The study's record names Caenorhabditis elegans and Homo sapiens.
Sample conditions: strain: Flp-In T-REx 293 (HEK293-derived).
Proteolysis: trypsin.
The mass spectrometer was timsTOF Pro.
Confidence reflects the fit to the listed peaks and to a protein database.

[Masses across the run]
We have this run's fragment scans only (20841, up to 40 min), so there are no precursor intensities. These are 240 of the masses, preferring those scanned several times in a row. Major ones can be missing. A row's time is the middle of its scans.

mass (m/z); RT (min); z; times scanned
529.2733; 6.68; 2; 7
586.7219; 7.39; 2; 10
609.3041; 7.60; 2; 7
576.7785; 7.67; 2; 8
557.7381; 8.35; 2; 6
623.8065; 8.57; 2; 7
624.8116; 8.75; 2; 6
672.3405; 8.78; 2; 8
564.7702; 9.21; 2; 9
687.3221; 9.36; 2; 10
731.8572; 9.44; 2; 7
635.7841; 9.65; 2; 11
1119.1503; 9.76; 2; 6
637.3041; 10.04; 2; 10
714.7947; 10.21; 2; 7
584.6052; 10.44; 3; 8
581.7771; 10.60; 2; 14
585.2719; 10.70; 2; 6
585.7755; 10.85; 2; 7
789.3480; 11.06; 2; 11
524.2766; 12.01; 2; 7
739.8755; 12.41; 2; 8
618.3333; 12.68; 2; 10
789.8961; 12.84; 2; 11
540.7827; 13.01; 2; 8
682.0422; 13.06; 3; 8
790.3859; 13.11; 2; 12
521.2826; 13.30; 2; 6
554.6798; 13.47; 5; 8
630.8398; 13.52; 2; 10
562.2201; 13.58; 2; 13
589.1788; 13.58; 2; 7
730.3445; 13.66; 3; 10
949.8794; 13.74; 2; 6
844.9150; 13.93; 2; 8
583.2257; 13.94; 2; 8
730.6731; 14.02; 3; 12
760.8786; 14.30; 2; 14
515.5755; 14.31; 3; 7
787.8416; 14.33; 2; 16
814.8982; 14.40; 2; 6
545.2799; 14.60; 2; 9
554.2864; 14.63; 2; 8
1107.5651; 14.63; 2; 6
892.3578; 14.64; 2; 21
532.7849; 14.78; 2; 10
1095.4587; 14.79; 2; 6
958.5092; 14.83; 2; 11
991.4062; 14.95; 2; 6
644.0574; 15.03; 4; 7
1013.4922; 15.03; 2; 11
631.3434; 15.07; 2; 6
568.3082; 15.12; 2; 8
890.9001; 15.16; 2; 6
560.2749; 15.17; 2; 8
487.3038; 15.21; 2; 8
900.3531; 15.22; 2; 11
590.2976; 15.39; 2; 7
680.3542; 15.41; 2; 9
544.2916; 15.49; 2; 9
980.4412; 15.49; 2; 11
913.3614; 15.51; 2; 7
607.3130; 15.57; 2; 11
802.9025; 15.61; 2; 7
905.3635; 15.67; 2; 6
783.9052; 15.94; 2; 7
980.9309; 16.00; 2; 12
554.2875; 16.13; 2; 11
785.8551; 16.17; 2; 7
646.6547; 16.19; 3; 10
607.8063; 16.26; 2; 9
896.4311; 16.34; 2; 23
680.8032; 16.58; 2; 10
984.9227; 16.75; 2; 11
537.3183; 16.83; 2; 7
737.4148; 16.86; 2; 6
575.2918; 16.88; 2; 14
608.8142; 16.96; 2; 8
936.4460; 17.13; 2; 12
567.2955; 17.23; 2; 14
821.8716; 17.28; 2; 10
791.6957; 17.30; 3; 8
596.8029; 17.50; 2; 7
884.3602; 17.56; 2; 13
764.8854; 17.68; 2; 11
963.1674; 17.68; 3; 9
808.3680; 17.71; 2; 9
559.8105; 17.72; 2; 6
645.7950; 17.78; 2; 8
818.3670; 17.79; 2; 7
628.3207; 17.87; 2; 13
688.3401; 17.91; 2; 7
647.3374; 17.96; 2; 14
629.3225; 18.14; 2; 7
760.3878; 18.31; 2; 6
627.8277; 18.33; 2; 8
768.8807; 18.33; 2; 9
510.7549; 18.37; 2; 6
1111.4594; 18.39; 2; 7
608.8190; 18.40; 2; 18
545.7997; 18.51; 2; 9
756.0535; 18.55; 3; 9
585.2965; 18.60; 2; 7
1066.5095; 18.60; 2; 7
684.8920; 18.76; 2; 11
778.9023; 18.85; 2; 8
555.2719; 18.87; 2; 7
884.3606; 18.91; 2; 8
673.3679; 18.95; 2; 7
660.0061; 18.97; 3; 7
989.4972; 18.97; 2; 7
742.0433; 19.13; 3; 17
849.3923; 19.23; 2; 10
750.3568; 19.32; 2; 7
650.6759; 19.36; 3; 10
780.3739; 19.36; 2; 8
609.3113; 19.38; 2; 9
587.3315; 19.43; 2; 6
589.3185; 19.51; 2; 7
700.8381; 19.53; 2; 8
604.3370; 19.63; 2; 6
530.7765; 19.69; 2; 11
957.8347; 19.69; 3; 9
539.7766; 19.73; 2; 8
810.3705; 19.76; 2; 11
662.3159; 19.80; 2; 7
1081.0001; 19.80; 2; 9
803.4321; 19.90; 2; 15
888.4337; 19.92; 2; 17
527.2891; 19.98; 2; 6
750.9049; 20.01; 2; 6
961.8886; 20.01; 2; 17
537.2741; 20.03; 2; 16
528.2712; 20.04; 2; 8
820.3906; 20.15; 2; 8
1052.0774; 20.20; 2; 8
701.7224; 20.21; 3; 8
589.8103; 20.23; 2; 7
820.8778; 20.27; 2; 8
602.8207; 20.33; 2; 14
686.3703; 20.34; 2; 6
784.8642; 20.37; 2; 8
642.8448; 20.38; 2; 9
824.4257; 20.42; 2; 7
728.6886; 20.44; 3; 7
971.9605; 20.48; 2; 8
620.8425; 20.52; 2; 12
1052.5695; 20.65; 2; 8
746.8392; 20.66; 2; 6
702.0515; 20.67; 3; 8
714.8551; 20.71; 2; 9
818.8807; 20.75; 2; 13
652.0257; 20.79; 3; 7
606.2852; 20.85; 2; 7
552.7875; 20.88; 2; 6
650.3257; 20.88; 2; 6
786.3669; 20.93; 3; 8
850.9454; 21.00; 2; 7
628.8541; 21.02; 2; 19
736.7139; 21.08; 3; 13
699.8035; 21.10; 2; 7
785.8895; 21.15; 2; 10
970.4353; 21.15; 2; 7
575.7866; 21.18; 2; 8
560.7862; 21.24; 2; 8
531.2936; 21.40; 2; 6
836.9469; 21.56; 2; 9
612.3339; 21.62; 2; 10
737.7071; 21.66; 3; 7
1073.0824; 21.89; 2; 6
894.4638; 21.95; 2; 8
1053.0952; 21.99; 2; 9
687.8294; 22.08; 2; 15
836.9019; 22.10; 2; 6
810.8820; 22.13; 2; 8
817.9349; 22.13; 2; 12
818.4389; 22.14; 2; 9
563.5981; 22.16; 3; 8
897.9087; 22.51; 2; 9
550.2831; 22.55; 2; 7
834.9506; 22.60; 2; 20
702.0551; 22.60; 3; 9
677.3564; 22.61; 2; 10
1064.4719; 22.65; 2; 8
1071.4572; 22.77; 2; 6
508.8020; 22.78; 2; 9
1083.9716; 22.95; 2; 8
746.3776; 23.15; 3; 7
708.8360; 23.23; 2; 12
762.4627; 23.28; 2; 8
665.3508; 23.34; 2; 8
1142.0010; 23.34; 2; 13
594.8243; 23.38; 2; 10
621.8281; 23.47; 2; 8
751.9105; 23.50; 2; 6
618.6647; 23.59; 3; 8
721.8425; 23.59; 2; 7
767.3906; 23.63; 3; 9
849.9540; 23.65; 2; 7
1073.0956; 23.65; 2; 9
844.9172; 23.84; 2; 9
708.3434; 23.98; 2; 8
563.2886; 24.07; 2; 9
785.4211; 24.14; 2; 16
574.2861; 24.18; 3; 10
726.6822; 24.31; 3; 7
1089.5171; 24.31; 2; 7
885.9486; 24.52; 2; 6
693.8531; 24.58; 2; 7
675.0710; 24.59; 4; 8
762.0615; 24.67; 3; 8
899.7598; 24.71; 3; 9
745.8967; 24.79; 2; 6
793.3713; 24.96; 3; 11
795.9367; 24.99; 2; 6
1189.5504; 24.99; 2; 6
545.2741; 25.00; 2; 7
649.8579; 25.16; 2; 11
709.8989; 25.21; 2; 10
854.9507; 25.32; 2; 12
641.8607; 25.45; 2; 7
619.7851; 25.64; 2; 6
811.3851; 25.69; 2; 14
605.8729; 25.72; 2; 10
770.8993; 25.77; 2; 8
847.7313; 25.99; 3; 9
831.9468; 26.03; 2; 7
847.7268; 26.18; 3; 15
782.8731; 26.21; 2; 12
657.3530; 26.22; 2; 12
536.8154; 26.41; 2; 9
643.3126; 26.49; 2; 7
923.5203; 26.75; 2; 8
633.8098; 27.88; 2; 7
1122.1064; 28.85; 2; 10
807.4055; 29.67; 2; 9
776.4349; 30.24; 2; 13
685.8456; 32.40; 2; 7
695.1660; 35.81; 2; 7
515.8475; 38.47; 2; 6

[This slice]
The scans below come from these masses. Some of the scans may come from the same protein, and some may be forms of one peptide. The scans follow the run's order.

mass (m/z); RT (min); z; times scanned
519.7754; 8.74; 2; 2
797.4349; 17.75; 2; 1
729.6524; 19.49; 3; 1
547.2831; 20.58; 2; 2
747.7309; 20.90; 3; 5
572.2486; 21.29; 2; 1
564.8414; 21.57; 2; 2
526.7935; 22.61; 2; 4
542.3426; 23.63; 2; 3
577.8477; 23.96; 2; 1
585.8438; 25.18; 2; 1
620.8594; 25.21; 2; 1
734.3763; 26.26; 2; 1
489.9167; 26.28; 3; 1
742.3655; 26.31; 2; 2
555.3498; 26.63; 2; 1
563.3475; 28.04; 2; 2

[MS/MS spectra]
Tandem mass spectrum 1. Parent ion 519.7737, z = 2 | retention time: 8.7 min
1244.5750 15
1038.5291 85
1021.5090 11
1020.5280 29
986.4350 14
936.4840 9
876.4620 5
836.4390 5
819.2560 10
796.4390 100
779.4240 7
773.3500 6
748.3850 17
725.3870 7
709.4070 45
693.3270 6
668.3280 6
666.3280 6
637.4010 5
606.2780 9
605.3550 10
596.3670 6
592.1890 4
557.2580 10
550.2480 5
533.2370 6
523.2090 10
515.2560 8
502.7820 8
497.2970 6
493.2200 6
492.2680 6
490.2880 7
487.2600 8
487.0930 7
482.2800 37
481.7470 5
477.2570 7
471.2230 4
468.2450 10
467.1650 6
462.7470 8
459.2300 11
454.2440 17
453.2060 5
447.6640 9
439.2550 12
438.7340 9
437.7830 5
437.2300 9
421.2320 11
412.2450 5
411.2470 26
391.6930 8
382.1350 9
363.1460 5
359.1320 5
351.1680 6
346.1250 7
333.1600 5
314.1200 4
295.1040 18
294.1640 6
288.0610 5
Peak assignments: 294.16 -> y2-H2O+, 411.25 -> y3+, 454.24 -> y8-NH3++, 462.75 -> y8++, 482.28 -> y4+, 557.26 -> b5+, 709.41 -> y6+, 779.42 -> y7-NH3+, 796.44 -> y7+
Call: NQSNLAVHR (secure)

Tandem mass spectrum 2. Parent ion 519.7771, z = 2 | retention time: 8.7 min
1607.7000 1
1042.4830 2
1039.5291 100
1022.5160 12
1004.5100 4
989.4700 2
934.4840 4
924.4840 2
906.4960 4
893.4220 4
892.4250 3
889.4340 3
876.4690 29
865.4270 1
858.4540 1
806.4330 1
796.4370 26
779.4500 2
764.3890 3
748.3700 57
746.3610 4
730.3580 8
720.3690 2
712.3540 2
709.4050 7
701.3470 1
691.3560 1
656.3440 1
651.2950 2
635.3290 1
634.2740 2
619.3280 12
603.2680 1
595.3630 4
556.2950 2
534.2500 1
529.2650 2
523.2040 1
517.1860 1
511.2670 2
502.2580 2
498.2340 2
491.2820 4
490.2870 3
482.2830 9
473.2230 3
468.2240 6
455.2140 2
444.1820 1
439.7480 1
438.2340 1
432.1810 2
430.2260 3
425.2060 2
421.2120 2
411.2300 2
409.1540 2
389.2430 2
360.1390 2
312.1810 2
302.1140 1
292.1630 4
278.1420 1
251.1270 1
The same precursor as scan 1 and at about the same time. Shared peaks include scan 1's y4+, y6+ and y7+.
Peak assignments: 312.18 -> y2+, 444.18 -> b4+, 482.28 -> y4+, 511.27 -> parent-NH3++, 595.36 -> y5+, 709.41 -> y6+, 796.44 -> y7+, 906.50 -> y8-H2O+, 924.48 -> y8+
Call: NQSNLAVHR (probable)

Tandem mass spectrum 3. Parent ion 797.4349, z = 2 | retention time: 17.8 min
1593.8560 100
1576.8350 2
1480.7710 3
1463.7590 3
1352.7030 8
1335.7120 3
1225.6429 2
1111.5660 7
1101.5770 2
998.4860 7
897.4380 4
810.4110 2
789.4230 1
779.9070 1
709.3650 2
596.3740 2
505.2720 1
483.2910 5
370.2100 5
Peak assignments: 370.21 -> b3+, 483.29 -> b4+, 505.27 -> y4+, 596.37 -> b5+, 709.37 -> y6+, 810.41 -> y7+, 897.44 -> y8+, 998.49 -> y9+, 1111.57 -> y10+, 1352.70 -> y12+, 1463.76 -> y13-NH3+, 1480.77 -> y13+, 1593.86 -> parent+
Call: IQQILTSTGFSDKR (secure)

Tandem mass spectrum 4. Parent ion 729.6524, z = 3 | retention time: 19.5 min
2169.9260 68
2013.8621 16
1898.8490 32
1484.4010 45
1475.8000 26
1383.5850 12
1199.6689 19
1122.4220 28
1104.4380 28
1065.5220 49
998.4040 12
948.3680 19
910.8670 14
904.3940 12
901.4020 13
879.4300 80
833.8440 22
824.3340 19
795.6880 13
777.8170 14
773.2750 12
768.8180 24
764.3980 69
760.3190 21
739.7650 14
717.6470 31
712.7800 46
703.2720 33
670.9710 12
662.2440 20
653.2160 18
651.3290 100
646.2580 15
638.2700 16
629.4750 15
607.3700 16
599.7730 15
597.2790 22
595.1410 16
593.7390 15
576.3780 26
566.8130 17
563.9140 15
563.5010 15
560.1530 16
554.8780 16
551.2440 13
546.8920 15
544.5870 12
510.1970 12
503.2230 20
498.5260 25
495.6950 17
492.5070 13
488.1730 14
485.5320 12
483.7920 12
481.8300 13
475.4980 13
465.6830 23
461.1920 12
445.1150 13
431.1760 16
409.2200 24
Peak assignments: 409.22 -> y3+, 431.18 -> b8++, 465.68 -> b9-H2O++, 651.33 -> y5+, 703.27 -> b6+, 764.40 -> y6+, 768.82 -> b14++, 824.33 -> b15-NH3++, 879.43 -> y7+, 948.37 -> b9+, 998.40 -> b18-NH3++, 1065.52 -> y8+, 1104.44 -> b11-H2O+, 1122.42 -> b11+
Call: YDHSEATGSSSWDIQNSFR (probable)

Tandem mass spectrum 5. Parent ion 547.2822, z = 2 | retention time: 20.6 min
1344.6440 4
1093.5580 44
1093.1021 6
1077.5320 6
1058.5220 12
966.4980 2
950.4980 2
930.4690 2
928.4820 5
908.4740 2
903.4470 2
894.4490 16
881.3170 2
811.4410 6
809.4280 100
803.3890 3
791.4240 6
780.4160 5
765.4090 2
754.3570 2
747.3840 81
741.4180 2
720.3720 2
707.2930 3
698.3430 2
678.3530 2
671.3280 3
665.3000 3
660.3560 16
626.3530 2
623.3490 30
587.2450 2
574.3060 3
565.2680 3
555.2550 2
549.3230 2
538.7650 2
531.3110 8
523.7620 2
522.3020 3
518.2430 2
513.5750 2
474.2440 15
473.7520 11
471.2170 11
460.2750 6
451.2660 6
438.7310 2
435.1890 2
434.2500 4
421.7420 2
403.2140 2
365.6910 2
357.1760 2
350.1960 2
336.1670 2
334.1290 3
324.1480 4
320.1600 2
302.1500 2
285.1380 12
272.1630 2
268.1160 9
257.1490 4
Peak assignments: 285.14 -> b2+, 451.27 -> y3+, 471.22 -> b3+, 473.75 -> y7++, 522.30 -> y4+, 538.77 -> parent-NH3++, 623.35 -> y5+, 791.42 -> y6-H2O+, 809.43 -> y6+, 928.48 -> y7-H2O+, 1093.56 -> parent+
Call: FHWTAYLR (secure)

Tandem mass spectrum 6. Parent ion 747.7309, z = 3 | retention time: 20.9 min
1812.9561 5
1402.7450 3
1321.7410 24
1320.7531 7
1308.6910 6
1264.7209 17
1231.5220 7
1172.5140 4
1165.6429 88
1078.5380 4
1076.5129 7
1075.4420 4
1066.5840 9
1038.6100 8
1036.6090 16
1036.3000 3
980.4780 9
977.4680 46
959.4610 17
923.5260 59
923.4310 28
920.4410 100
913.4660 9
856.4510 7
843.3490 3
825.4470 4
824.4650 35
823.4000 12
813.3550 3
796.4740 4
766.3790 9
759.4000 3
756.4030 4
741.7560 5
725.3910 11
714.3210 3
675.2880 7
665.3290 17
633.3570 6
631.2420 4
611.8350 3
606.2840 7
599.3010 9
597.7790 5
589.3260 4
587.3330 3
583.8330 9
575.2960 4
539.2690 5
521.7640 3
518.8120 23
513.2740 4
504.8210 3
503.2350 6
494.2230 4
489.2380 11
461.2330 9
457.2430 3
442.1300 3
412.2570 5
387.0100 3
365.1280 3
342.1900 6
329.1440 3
Peak assignments: 489.24 -> y10++, 518.81 -> b10++, 665.33 -> y6+, 725.39 -> b7+, 759.40 -> y8-CH4SO+, 766.38 -> y7+, 823.40 -> y8+, 824.47 -> b8+, 856.45 -> y9-CH4SO+, 913.47 -> y10-CH4SO+, 920.44 -> y9+, 923.53 -> b9+, 959.46 -> y10-H2O+, 977.47 -> y10+, 1036.61 -> b10+, 1165.64 -> b11+, 1264.72 -> b12+, 1321.74 -> b13+
Call: AALRPTDVVLEVGPGTGNM[+15.9949]TVK (probable)

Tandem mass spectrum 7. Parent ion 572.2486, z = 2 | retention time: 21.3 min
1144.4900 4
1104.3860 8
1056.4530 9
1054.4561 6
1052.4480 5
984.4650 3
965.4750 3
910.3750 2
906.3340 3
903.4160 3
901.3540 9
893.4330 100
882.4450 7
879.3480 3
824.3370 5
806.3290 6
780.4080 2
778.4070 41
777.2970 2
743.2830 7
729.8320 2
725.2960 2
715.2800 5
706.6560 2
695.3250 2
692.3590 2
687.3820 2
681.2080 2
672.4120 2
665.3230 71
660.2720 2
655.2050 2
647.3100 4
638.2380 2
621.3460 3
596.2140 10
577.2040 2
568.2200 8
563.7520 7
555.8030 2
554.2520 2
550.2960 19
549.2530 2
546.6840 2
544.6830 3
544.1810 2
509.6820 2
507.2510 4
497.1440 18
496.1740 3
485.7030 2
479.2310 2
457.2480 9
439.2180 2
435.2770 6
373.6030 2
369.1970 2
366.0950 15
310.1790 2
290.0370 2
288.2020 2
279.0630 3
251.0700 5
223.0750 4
Peak assignments: 223.08 -> a2+, 251.07 -> b2+, 279.06 -> int M[+31.9898]D, 288.20 -> y2+, 366.10 -> b3+, 550.30 -> y4+, 647.31 -> y5-H2O+, 665.32 -> y5+, 778.41 -> y6+, 893.43 -> y7+, 1056.45 -> y8+
Call: SM[+31.9898]DIDDFIR (probable)

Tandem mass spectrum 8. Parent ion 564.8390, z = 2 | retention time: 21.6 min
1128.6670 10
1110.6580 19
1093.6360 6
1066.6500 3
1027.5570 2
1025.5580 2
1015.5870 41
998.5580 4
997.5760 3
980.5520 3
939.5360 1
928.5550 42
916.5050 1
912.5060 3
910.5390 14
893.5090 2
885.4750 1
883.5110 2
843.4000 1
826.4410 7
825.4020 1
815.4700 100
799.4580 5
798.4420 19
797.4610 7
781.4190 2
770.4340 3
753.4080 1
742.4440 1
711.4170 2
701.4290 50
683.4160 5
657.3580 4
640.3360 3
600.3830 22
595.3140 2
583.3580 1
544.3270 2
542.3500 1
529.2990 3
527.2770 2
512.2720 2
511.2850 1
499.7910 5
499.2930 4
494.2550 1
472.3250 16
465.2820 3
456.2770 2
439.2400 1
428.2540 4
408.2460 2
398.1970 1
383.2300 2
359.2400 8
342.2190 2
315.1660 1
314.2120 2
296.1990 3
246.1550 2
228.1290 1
Peak assignments: 246.16 -> y2+, 296.20 -> b3-H2O+, 314.21 -> b3+, 315.17 -> int SIN, 342.22 -> y3-NH3+, 359.24 -> y3+, 408.25 -> y7++, 428.25 -> b4+, 456.28 -> y8-NH3++, 472.33 -> y4+, 499.29 -> y9-H2O++, 499.79 -> y9-NH3++, 511.29 -> b5-H2O+, 512.27 -> b5-NH3+, 529.30 -> b5+, 583.36 -> y5-NH3+, 600.38 -> y5+, 640.34 -> b6-NH3+, 657.36 -> b6+, 683.42 -> y6-H2O+, 701.43 -> y6+, 742.44 -> a7+, 753.41 -> b7-NH3+, 770.43 -> b7+, 797.46 -> y7-H2O+, 798.44 -> y7-NH3+, 815.47 -> y7+, 883.51 -> b8+, 910.54 -> y8-H2O+, 928.56 -> y8+, 997.58 -> y9-H2O+, 998.56 -> y9-NH3+, 1015.59 -> y9+, 1128.67 -> parent+
Call: LSINTQLLAR (secure)

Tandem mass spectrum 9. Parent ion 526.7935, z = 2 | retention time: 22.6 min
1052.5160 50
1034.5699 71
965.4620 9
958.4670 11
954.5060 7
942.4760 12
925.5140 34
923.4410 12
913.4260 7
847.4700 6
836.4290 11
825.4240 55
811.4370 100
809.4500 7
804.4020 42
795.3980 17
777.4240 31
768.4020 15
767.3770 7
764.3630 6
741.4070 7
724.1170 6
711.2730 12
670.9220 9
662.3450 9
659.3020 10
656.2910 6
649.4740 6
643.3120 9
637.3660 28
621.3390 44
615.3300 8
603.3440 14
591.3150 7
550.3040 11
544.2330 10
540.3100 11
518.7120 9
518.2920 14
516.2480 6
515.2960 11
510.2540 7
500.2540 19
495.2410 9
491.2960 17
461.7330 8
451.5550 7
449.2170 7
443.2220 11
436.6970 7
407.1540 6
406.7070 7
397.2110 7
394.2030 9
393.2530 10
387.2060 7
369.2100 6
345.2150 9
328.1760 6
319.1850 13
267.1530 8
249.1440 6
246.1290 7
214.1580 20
Peak assignments: 214.16 -> a2+, 319.19 -> y5++, 393.25 -> y3+, 397.21 -> y7-H2O++, 540.31 -> y4+, 637.37 -> y5+, 643.31 -> b6-NH3+, 741.41 -> b7-H2O+, 811.44 -> y7+
Call: QISSPFVFK (probable)

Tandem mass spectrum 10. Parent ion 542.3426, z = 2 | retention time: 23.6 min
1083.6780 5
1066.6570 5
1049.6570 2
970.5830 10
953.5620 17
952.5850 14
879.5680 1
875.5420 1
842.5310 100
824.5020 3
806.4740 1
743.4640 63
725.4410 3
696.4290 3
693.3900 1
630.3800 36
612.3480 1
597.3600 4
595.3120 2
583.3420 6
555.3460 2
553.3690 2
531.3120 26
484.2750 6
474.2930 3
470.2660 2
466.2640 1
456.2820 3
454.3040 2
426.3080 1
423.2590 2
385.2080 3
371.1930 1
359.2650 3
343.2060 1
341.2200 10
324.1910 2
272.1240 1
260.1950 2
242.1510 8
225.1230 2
Peak assignments: 225.12 -> b2-NH3+, 242.15 -> b2+, 260.20 -> y2+, 272.12 -> int VGD, 324.19 -> b3-NH3+, 341.22 -> b3+, 359.27 -> y3+, 371.19 -> int VGDV, 385.21 -> int LVGD, 426.31 -> a4+, 454.30 -> b4+, 456.28 -> y4-H2O+, 474.29 -> y4+, 531.31 -> y5+, 553.37 -> b5+, 630.38 -> y6+, 743.46 -> y7+, 806.47 -> b8-H2O+, 824.50 -> b8+, 842.53 -> y8+, 952.59 -> y9-H2O+, 953.56 -> y9-NH3+, 970.58 -> y9+, 1083.68 -> parent+
Call: LQVLVGDVLK (secure)

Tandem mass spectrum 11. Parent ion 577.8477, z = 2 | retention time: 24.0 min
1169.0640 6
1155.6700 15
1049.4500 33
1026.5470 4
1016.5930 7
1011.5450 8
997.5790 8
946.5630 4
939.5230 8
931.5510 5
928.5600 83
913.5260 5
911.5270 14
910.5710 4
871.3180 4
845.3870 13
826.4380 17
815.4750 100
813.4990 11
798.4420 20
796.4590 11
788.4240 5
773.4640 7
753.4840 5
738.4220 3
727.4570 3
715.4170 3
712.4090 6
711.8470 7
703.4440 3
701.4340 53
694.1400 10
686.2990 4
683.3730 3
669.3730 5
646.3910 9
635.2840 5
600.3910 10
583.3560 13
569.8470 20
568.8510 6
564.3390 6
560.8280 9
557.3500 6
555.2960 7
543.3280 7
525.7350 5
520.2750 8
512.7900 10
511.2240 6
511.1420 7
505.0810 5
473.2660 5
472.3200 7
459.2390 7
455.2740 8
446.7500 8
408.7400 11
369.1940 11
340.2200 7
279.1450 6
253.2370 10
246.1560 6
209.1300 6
Relative to scan 8, the neutral mass is about 26.02 Da heavier. The peaks in common include that scan's y2+, y4+, y5+, y6+, y7+ and y8+. Shifted by that mass: scan 8's b3+ to 340.22, b6+ to 683.37, b7+ to 796.46.
Peak assignments: 209.13 -> b2-H2O+, 246.16 -> y2+, 340.22 -> b3+, 472.32 -> y4+, 568.85 -> parent-H2O++, 583.36 -> y5-NH3+, 600.39 -> y5+, 683.37 -> b6+, 701.43 -> y6+, 796.46 -> b7+, 798.44 -> y7-NH3+, 815.48 -> y7+, 911.53 -> y8-NH3+, 928.56 -> y8+, 997.58 -> y9-H2O+
Call: [+26.0157]-LSINTQLLAR (probable)

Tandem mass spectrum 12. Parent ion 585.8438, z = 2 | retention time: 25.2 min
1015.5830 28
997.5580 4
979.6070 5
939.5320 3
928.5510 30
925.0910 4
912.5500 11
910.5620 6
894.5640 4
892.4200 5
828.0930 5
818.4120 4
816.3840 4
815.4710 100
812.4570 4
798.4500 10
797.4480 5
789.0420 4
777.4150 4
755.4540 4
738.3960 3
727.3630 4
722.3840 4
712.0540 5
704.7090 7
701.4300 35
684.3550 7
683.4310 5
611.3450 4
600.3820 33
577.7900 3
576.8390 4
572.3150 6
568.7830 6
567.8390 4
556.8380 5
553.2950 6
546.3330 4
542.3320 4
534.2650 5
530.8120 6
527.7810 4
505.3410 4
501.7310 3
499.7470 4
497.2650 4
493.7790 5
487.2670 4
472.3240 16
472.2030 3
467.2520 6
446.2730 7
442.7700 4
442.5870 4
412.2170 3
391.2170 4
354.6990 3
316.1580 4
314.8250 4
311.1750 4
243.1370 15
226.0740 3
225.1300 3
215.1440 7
Against scan 8, this peptide measures about 42.01 Da heavier. Recurring here: that scan's y4+, y5+, y6+, y7+, y8+ and y9+. Shifted by that mass: scan 8's b7+ to 812.46.
Peak assignments: 243.14 -> b2+, 472.32 -> y4+, 553.30 -> b5-H2O+, 576.84 -> parent-H2O++, 600.38 -> y5+, 683.43 -> y6-H2O+, 701.43 -> y6+, 797.45 -> y7-H2O+, 798.45 -> y7-NH3+, 812.46 -> b7+, 815.47 -> y7+, 910.56 -> y8-H2O+, 928.55 -> y8+, 1015.58 -> y9+
Call: [+42.0106]-LSINTQLLAR (probable)

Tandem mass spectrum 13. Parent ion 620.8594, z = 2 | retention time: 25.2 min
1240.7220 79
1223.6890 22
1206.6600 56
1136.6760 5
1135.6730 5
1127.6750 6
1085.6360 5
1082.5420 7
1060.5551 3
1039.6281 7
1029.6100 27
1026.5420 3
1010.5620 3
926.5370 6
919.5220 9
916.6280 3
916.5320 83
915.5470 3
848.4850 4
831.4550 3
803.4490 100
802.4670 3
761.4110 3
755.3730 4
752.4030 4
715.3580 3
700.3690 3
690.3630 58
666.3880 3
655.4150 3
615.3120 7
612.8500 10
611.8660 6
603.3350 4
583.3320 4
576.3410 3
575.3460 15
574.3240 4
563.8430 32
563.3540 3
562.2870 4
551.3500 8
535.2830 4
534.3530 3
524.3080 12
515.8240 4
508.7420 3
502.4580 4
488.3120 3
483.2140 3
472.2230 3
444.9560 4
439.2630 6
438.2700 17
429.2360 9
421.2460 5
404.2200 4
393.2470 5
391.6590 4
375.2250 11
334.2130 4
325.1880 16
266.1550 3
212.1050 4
Peak assignments: 212.11 -> b2+, 325.19 -> b3+, 375.23 -> y3+, 421.25 -> b4-NH3+, 429.24 -> int IIN[+0.9840]S, 438.27 -> b4+, 488.31 -> y4+, 551.35 -> b5+, 563.84 -> y10++, 575.35 -> y5+, 611.87 -> parent-H2O++, 666.39 -> b6+, 690.36 -> y6+, 803.45 -> y7+, 848.49 -> b8-H2O+, 916.53 -> y8+, 1029.61 -> y9+, 1240.72 -> parent+
Call: NPLIIN[+0.9840]SIIDK (secure)

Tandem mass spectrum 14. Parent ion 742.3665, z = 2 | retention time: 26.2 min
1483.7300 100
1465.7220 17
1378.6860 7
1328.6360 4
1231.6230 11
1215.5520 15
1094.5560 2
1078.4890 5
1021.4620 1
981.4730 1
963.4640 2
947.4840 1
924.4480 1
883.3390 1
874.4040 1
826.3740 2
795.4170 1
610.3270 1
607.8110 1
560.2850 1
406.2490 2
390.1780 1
Peak assignments: 390.18 -> y3+, 406.25 -> b3+, 560.29 -> y5+, 607.81 -> b11-NH3++, 610.33 -> b5+, 795.42 -> b7+, 874.40 -> y8+, 924.45 -> b8+, 963.46 -> b9-H2O+, 981.47 -> b9+, 1021.46 -> y9+, 1078.49 -> y10+, 1094.56 -> b10+, 1215.55 -> y11+, 1231.62 -> b11+, 1328.64 -> y12+, 1378.69 -> b12+, 1483.73 -> parent+
Call: [+42.0106]-LLHGFNAEGIHFS (probable)

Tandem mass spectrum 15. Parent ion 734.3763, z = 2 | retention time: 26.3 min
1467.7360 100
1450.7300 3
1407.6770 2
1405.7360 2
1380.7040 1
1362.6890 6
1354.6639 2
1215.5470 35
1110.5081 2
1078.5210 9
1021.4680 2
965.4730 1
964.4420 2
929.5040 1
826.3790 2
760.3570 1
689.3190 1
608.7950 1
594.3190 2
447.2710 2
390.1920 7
Relative to scan 14, this peptide measures about 15.98 Da lighter. Shared peaks include that scan's y9+ and y11+. Moved by the same mass: that scan's b9+ to 965.47, b12+ to 1362.69.
Peak assignments: 447.27 -> b4+, 689.32 -> y6+, 760.36 -> y7+, 965.47 -> b9+, 1021.47 -> y9+, 1215.55 -> y11+, 1362.69 -> b12+, 1467.74 -> parent+
Call: [+26.0157]-LLHGFNAEGIHFS (probable)

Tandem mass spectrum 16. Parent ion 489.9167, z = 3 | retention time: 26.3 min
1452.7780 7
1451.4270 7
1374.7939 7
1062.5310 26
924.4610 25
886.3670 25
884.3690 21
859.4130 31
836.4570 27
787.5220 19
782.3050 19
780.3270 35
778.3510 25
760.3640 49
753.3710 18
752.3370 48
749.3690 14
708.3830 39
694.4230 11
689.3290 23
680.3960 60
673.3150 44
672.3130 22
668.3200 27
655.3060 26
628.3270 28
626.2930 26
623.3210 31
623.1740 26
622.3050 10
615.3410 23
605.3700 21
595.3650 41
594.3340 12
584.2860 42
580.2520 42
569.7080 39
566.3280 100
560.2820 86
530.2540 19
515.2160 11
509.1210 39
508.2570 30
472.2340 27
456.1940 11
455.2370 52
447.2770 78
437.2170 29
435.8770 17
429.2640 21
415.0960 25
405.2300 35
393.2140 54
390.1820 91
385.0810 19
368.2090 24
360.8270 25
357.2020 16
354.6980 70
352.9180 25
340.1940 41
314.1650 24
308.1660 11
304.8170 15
Same neutral mass as scan 15, at another charge and at about the same time. Shared peaks include that scan's b4+, y6+ and y7+.
Peak assignments: 354.70 -> b6++, 390.18 -> y3+, 429.26 -> b4-H2O+, 437.22 -> int EGIH, 447.28 -> b4+, 560.28 -> y5+, 594.33 -> b5+, 689.33 -> y6+, 708.38 -> b6+, 760.36 -> y7+
Call: [+26.0157]-LLHGFNAEGIHFS (favoured)

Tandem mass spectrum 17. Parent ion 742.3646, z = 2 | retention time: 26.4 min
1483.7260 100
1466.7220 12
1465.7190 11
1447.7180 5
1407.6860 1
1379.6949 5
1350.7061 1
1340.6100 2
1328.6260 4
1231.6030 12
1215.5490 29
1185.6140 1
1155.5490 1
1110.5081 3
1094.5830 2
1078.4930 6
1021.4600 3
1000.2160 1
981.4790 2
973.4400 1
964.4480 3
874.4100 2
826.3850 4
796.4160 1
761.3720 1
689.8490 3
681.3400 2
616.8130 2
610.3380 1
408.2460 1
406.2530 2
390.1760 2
Same precursor as scan 14 and at about the same time. The peaks in common include that scan's b9+, b11+, y3+, y8+, y9+, y10+, y11+ and y12+.
Peak assignments: 390.18 -> y3+, 406.25 -> b3+, 610.34 -> b5+, 681.34 -> b12-NH3++, 689.85 -> b12++, 874.41 -> y8+, 964.45 -> b9-NH3+, 981.48 -> b9+, 1021.46 -> y9+, 1078.49 -> y10+, 1094.58 -> b10+, 1215.55 -> y11+, 1231.60 -> b11+, 1328.63 -> y12+, 1483.73 -> parent+
Call: [+42.0106]-LLHGFNAEGIHFS (probable)

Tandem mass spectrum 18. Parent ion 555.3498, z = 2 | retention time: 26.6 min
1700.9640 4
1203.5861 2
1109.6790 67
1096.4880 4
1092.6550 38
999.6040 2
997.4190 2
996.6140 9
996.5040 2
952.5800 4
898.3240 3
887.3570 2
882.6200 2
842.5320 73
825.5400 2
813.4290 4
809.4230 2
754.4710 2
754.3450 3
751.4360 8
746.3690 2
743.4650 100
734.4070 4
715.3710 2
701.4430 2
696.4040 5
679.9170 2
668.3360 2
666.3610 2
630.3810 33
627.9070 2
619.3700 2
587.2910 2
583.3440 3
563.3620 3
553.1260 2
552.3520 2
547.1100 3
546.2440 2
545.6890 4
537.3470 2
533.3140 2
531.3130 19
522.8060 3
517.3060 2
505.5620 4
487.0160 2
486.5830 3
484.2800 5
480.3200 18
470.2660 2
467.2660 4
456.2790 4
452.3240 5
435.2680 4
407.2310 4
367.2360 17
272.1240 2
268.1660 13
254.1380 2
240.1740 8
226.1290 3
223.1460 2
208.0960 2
Against scan 10, the neutral mass is about 26.01 Da heavier. Shared peaks include that scan's y5+, y6+, y7+ and y8+. Shifted by that mass: that scan's b2+ to 268.17, b3+ to 367.24, b4+ to 480.32.
Peak assignments: 240.17 -> a2+, 268.17 -> b2+, 272.12 -> int VGD, 367.24 -> b3+, 452.32 -> a4+, 456.28 -> y4-H2O+, 480.32 -> b4+, 531.31 -> y5+, 630.38 -> y6+, 734.41 -> b7-NH3+, 743.47 -> y7+, 751.44 -> b7+, 842.53 -> y8+, 952.58 -> y9-H2O+
Call: [+26.0157]-LQVLVGDVLK (probable)

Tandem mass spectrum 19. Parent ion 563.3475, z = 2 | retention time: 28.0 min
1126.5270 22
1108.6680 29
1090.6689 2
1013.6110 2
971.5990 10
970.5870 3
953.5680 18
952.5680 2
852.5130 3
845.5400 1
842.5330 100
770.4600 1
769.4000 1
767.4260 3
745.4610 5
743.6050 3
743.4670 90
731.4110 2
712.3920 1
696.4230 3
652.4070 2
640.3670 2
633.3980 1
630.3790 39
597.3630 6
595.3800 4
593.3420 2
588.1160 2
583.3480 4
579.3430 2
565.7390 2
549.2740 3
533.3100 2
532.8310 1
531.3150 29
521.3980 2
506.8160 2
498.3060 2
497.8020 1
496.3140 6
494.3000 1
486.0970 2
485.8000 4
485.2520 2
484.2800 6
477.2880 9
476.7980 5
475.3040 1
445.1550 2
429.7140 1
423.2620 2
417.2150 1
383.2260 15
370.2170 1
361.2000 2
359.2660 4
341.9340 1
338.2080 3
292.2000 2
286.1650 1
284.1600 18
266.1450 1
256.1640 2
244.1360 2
Against scan 10, this peptide measures about 42.01 Da heavier. Shared peaks include scan 10's y3+, y5+, y6+, y7+, y8+ and y9+. Moved by the same mass: that scan's b2+ to 284.16, b3+ to 383.23, b4+ to 496.31, b5+ to 595.38.
Peak assignments: 256.16 -> a2+, 266.15 -> b2-H2O+, 284.16 -> b2+, 359.27 -> y3+, 383.23 -> b3+, 476.80 -> y9-H2O++, 477.29 -> y9-NH3++, 485.80 -> y9++, 496.31 -> b4+, 531.32 -> y5+, 595.38 -> b5+, 630.38 -> y6+, 652.41 -> b6+, 743.47 -> y7+, 767.43 -> b7+, 842.53 -> y8+, 952.57 -> y9-H2O+, 953.57 -> y9-NH3+, 970.59 -> y9+
Call: [+42.0106]-LQVLVGDVLK (probable)

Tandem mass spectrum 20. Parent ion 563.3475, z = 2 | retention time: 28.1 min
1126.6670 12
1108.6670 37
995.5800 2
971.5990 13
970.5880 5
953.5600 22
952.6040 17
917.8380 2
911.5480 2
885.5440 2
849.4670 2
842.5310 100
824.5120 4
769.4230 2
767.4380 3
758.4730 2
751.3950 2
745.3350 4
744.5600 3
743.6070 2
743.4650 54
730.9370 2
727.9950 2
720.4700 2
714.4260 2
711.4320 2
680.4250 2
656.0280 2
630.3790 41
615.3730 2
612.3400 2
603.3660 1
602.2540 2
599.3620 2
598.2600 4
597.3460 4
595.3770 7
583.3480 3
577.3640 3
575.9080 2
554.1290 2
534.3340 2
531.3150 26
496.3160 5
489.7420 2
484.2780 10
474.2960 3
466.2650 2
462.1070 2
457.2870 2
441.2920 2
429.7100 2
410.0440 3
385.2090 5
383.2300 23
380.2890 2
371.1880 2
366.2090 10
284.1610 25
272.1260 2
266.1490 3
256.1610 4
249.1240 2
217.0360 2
The same precursor as scan 19 and at about the same time. Recurring here: that scan's b4+, b5+, b7+, y5+, y6+, y7+, y8+ and y9+.
Peak assignments: 256.16 -> a2+, 266.15 -> b2-H2O+, 272.13 -> int VGD, 284.16 -> b2+, 366.21 -> b3-NH3+, 383.23 -> b3+, 385.21 -> int LVGD, 474.30 -> y4+, 496.32 -> b4+, 531.32 -> y5+, 577.36 -> b5-H2O+, 595.38 -> b5+, 630.38 -> y6+, 743.47 -> y7+, 767.44 -> b7+, 824.51 -> y8-H2O+, 842.53 -> y8+, 849.47 -> b8-NH3+, 953.56 -> y9-NH3+, 970.59 -> y9+
Call: [+42.0106]-LQVLVGDVLK (favoured)

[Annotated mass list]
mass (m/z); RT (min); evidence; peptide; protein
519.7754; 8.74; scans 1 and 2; NQSNLAVHR; ZNF32
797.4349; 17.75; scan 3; IQQILTSTGFSDKR; DIMT1
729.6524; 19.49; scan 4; YDHSEATGSSSWDIQNSFR; ZNF32
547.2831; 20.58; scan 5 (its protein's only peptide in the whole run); FHWTAYLR; USP3 (rests on one peptide)
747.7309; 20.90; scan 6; AALRPTDVVLEVGPGTGNM[+15.9949]TVK; DIMT1
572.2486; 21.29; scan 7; SM[+31.9898]DIDDFIR; DIMT1
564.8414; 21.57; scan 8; LSINTQLLAR; DIMT1
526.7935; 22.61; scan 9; QISSPFVFK; DIMT1
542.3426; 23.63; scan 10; LQVLVGDVLK; DIMT1
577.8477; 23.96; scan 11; [+26.0157]-LSINTQLLAR; DIMT1
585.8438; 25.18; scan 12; [+42.0106]-LSINTQLLAR; DIMT1
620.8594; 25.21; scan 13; NPLIIN[+0.9840]SIIDK; DIMT1
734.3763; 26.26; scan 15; [+26.0157]-LLHGFNAEGIHFS; DIMT1
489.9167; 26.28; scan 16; [+26.0157]-LLHGFNAEGIHFS (uncertain); DIMT1, if the peptide is right
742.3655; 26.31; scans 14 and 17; [+42.0106]-LLHGFNAEGIHFS; DIMT1
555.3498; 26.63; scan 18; [+26.0157]-LQVLVGDVLK; DIMT1
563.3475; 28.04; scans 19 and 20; [+42.0106]-LQVLVGDVLK; DIMT1

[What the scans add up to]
- Scans 1, 2 and 4: 2 peptides of Zinc finger protein 32 (ZNF32, P17041, Homo sapiens). These scans cover residues 33-51 and 172-180 of its 273 residues.
- Scans 3, 6, 7, 8, 9, 10, 11, 12, 13, 14, 15, 17, 18 and 19: 8 peptides of Dimethyladenosine transferase (DIMT1, Q9UNQ2, Homo sapiens). These scans cover residues 41-73, 107-116, 132-140, 175-184, 276-289 and 292-313 of its 313 residues. Scans 16 and 20 may belong here too.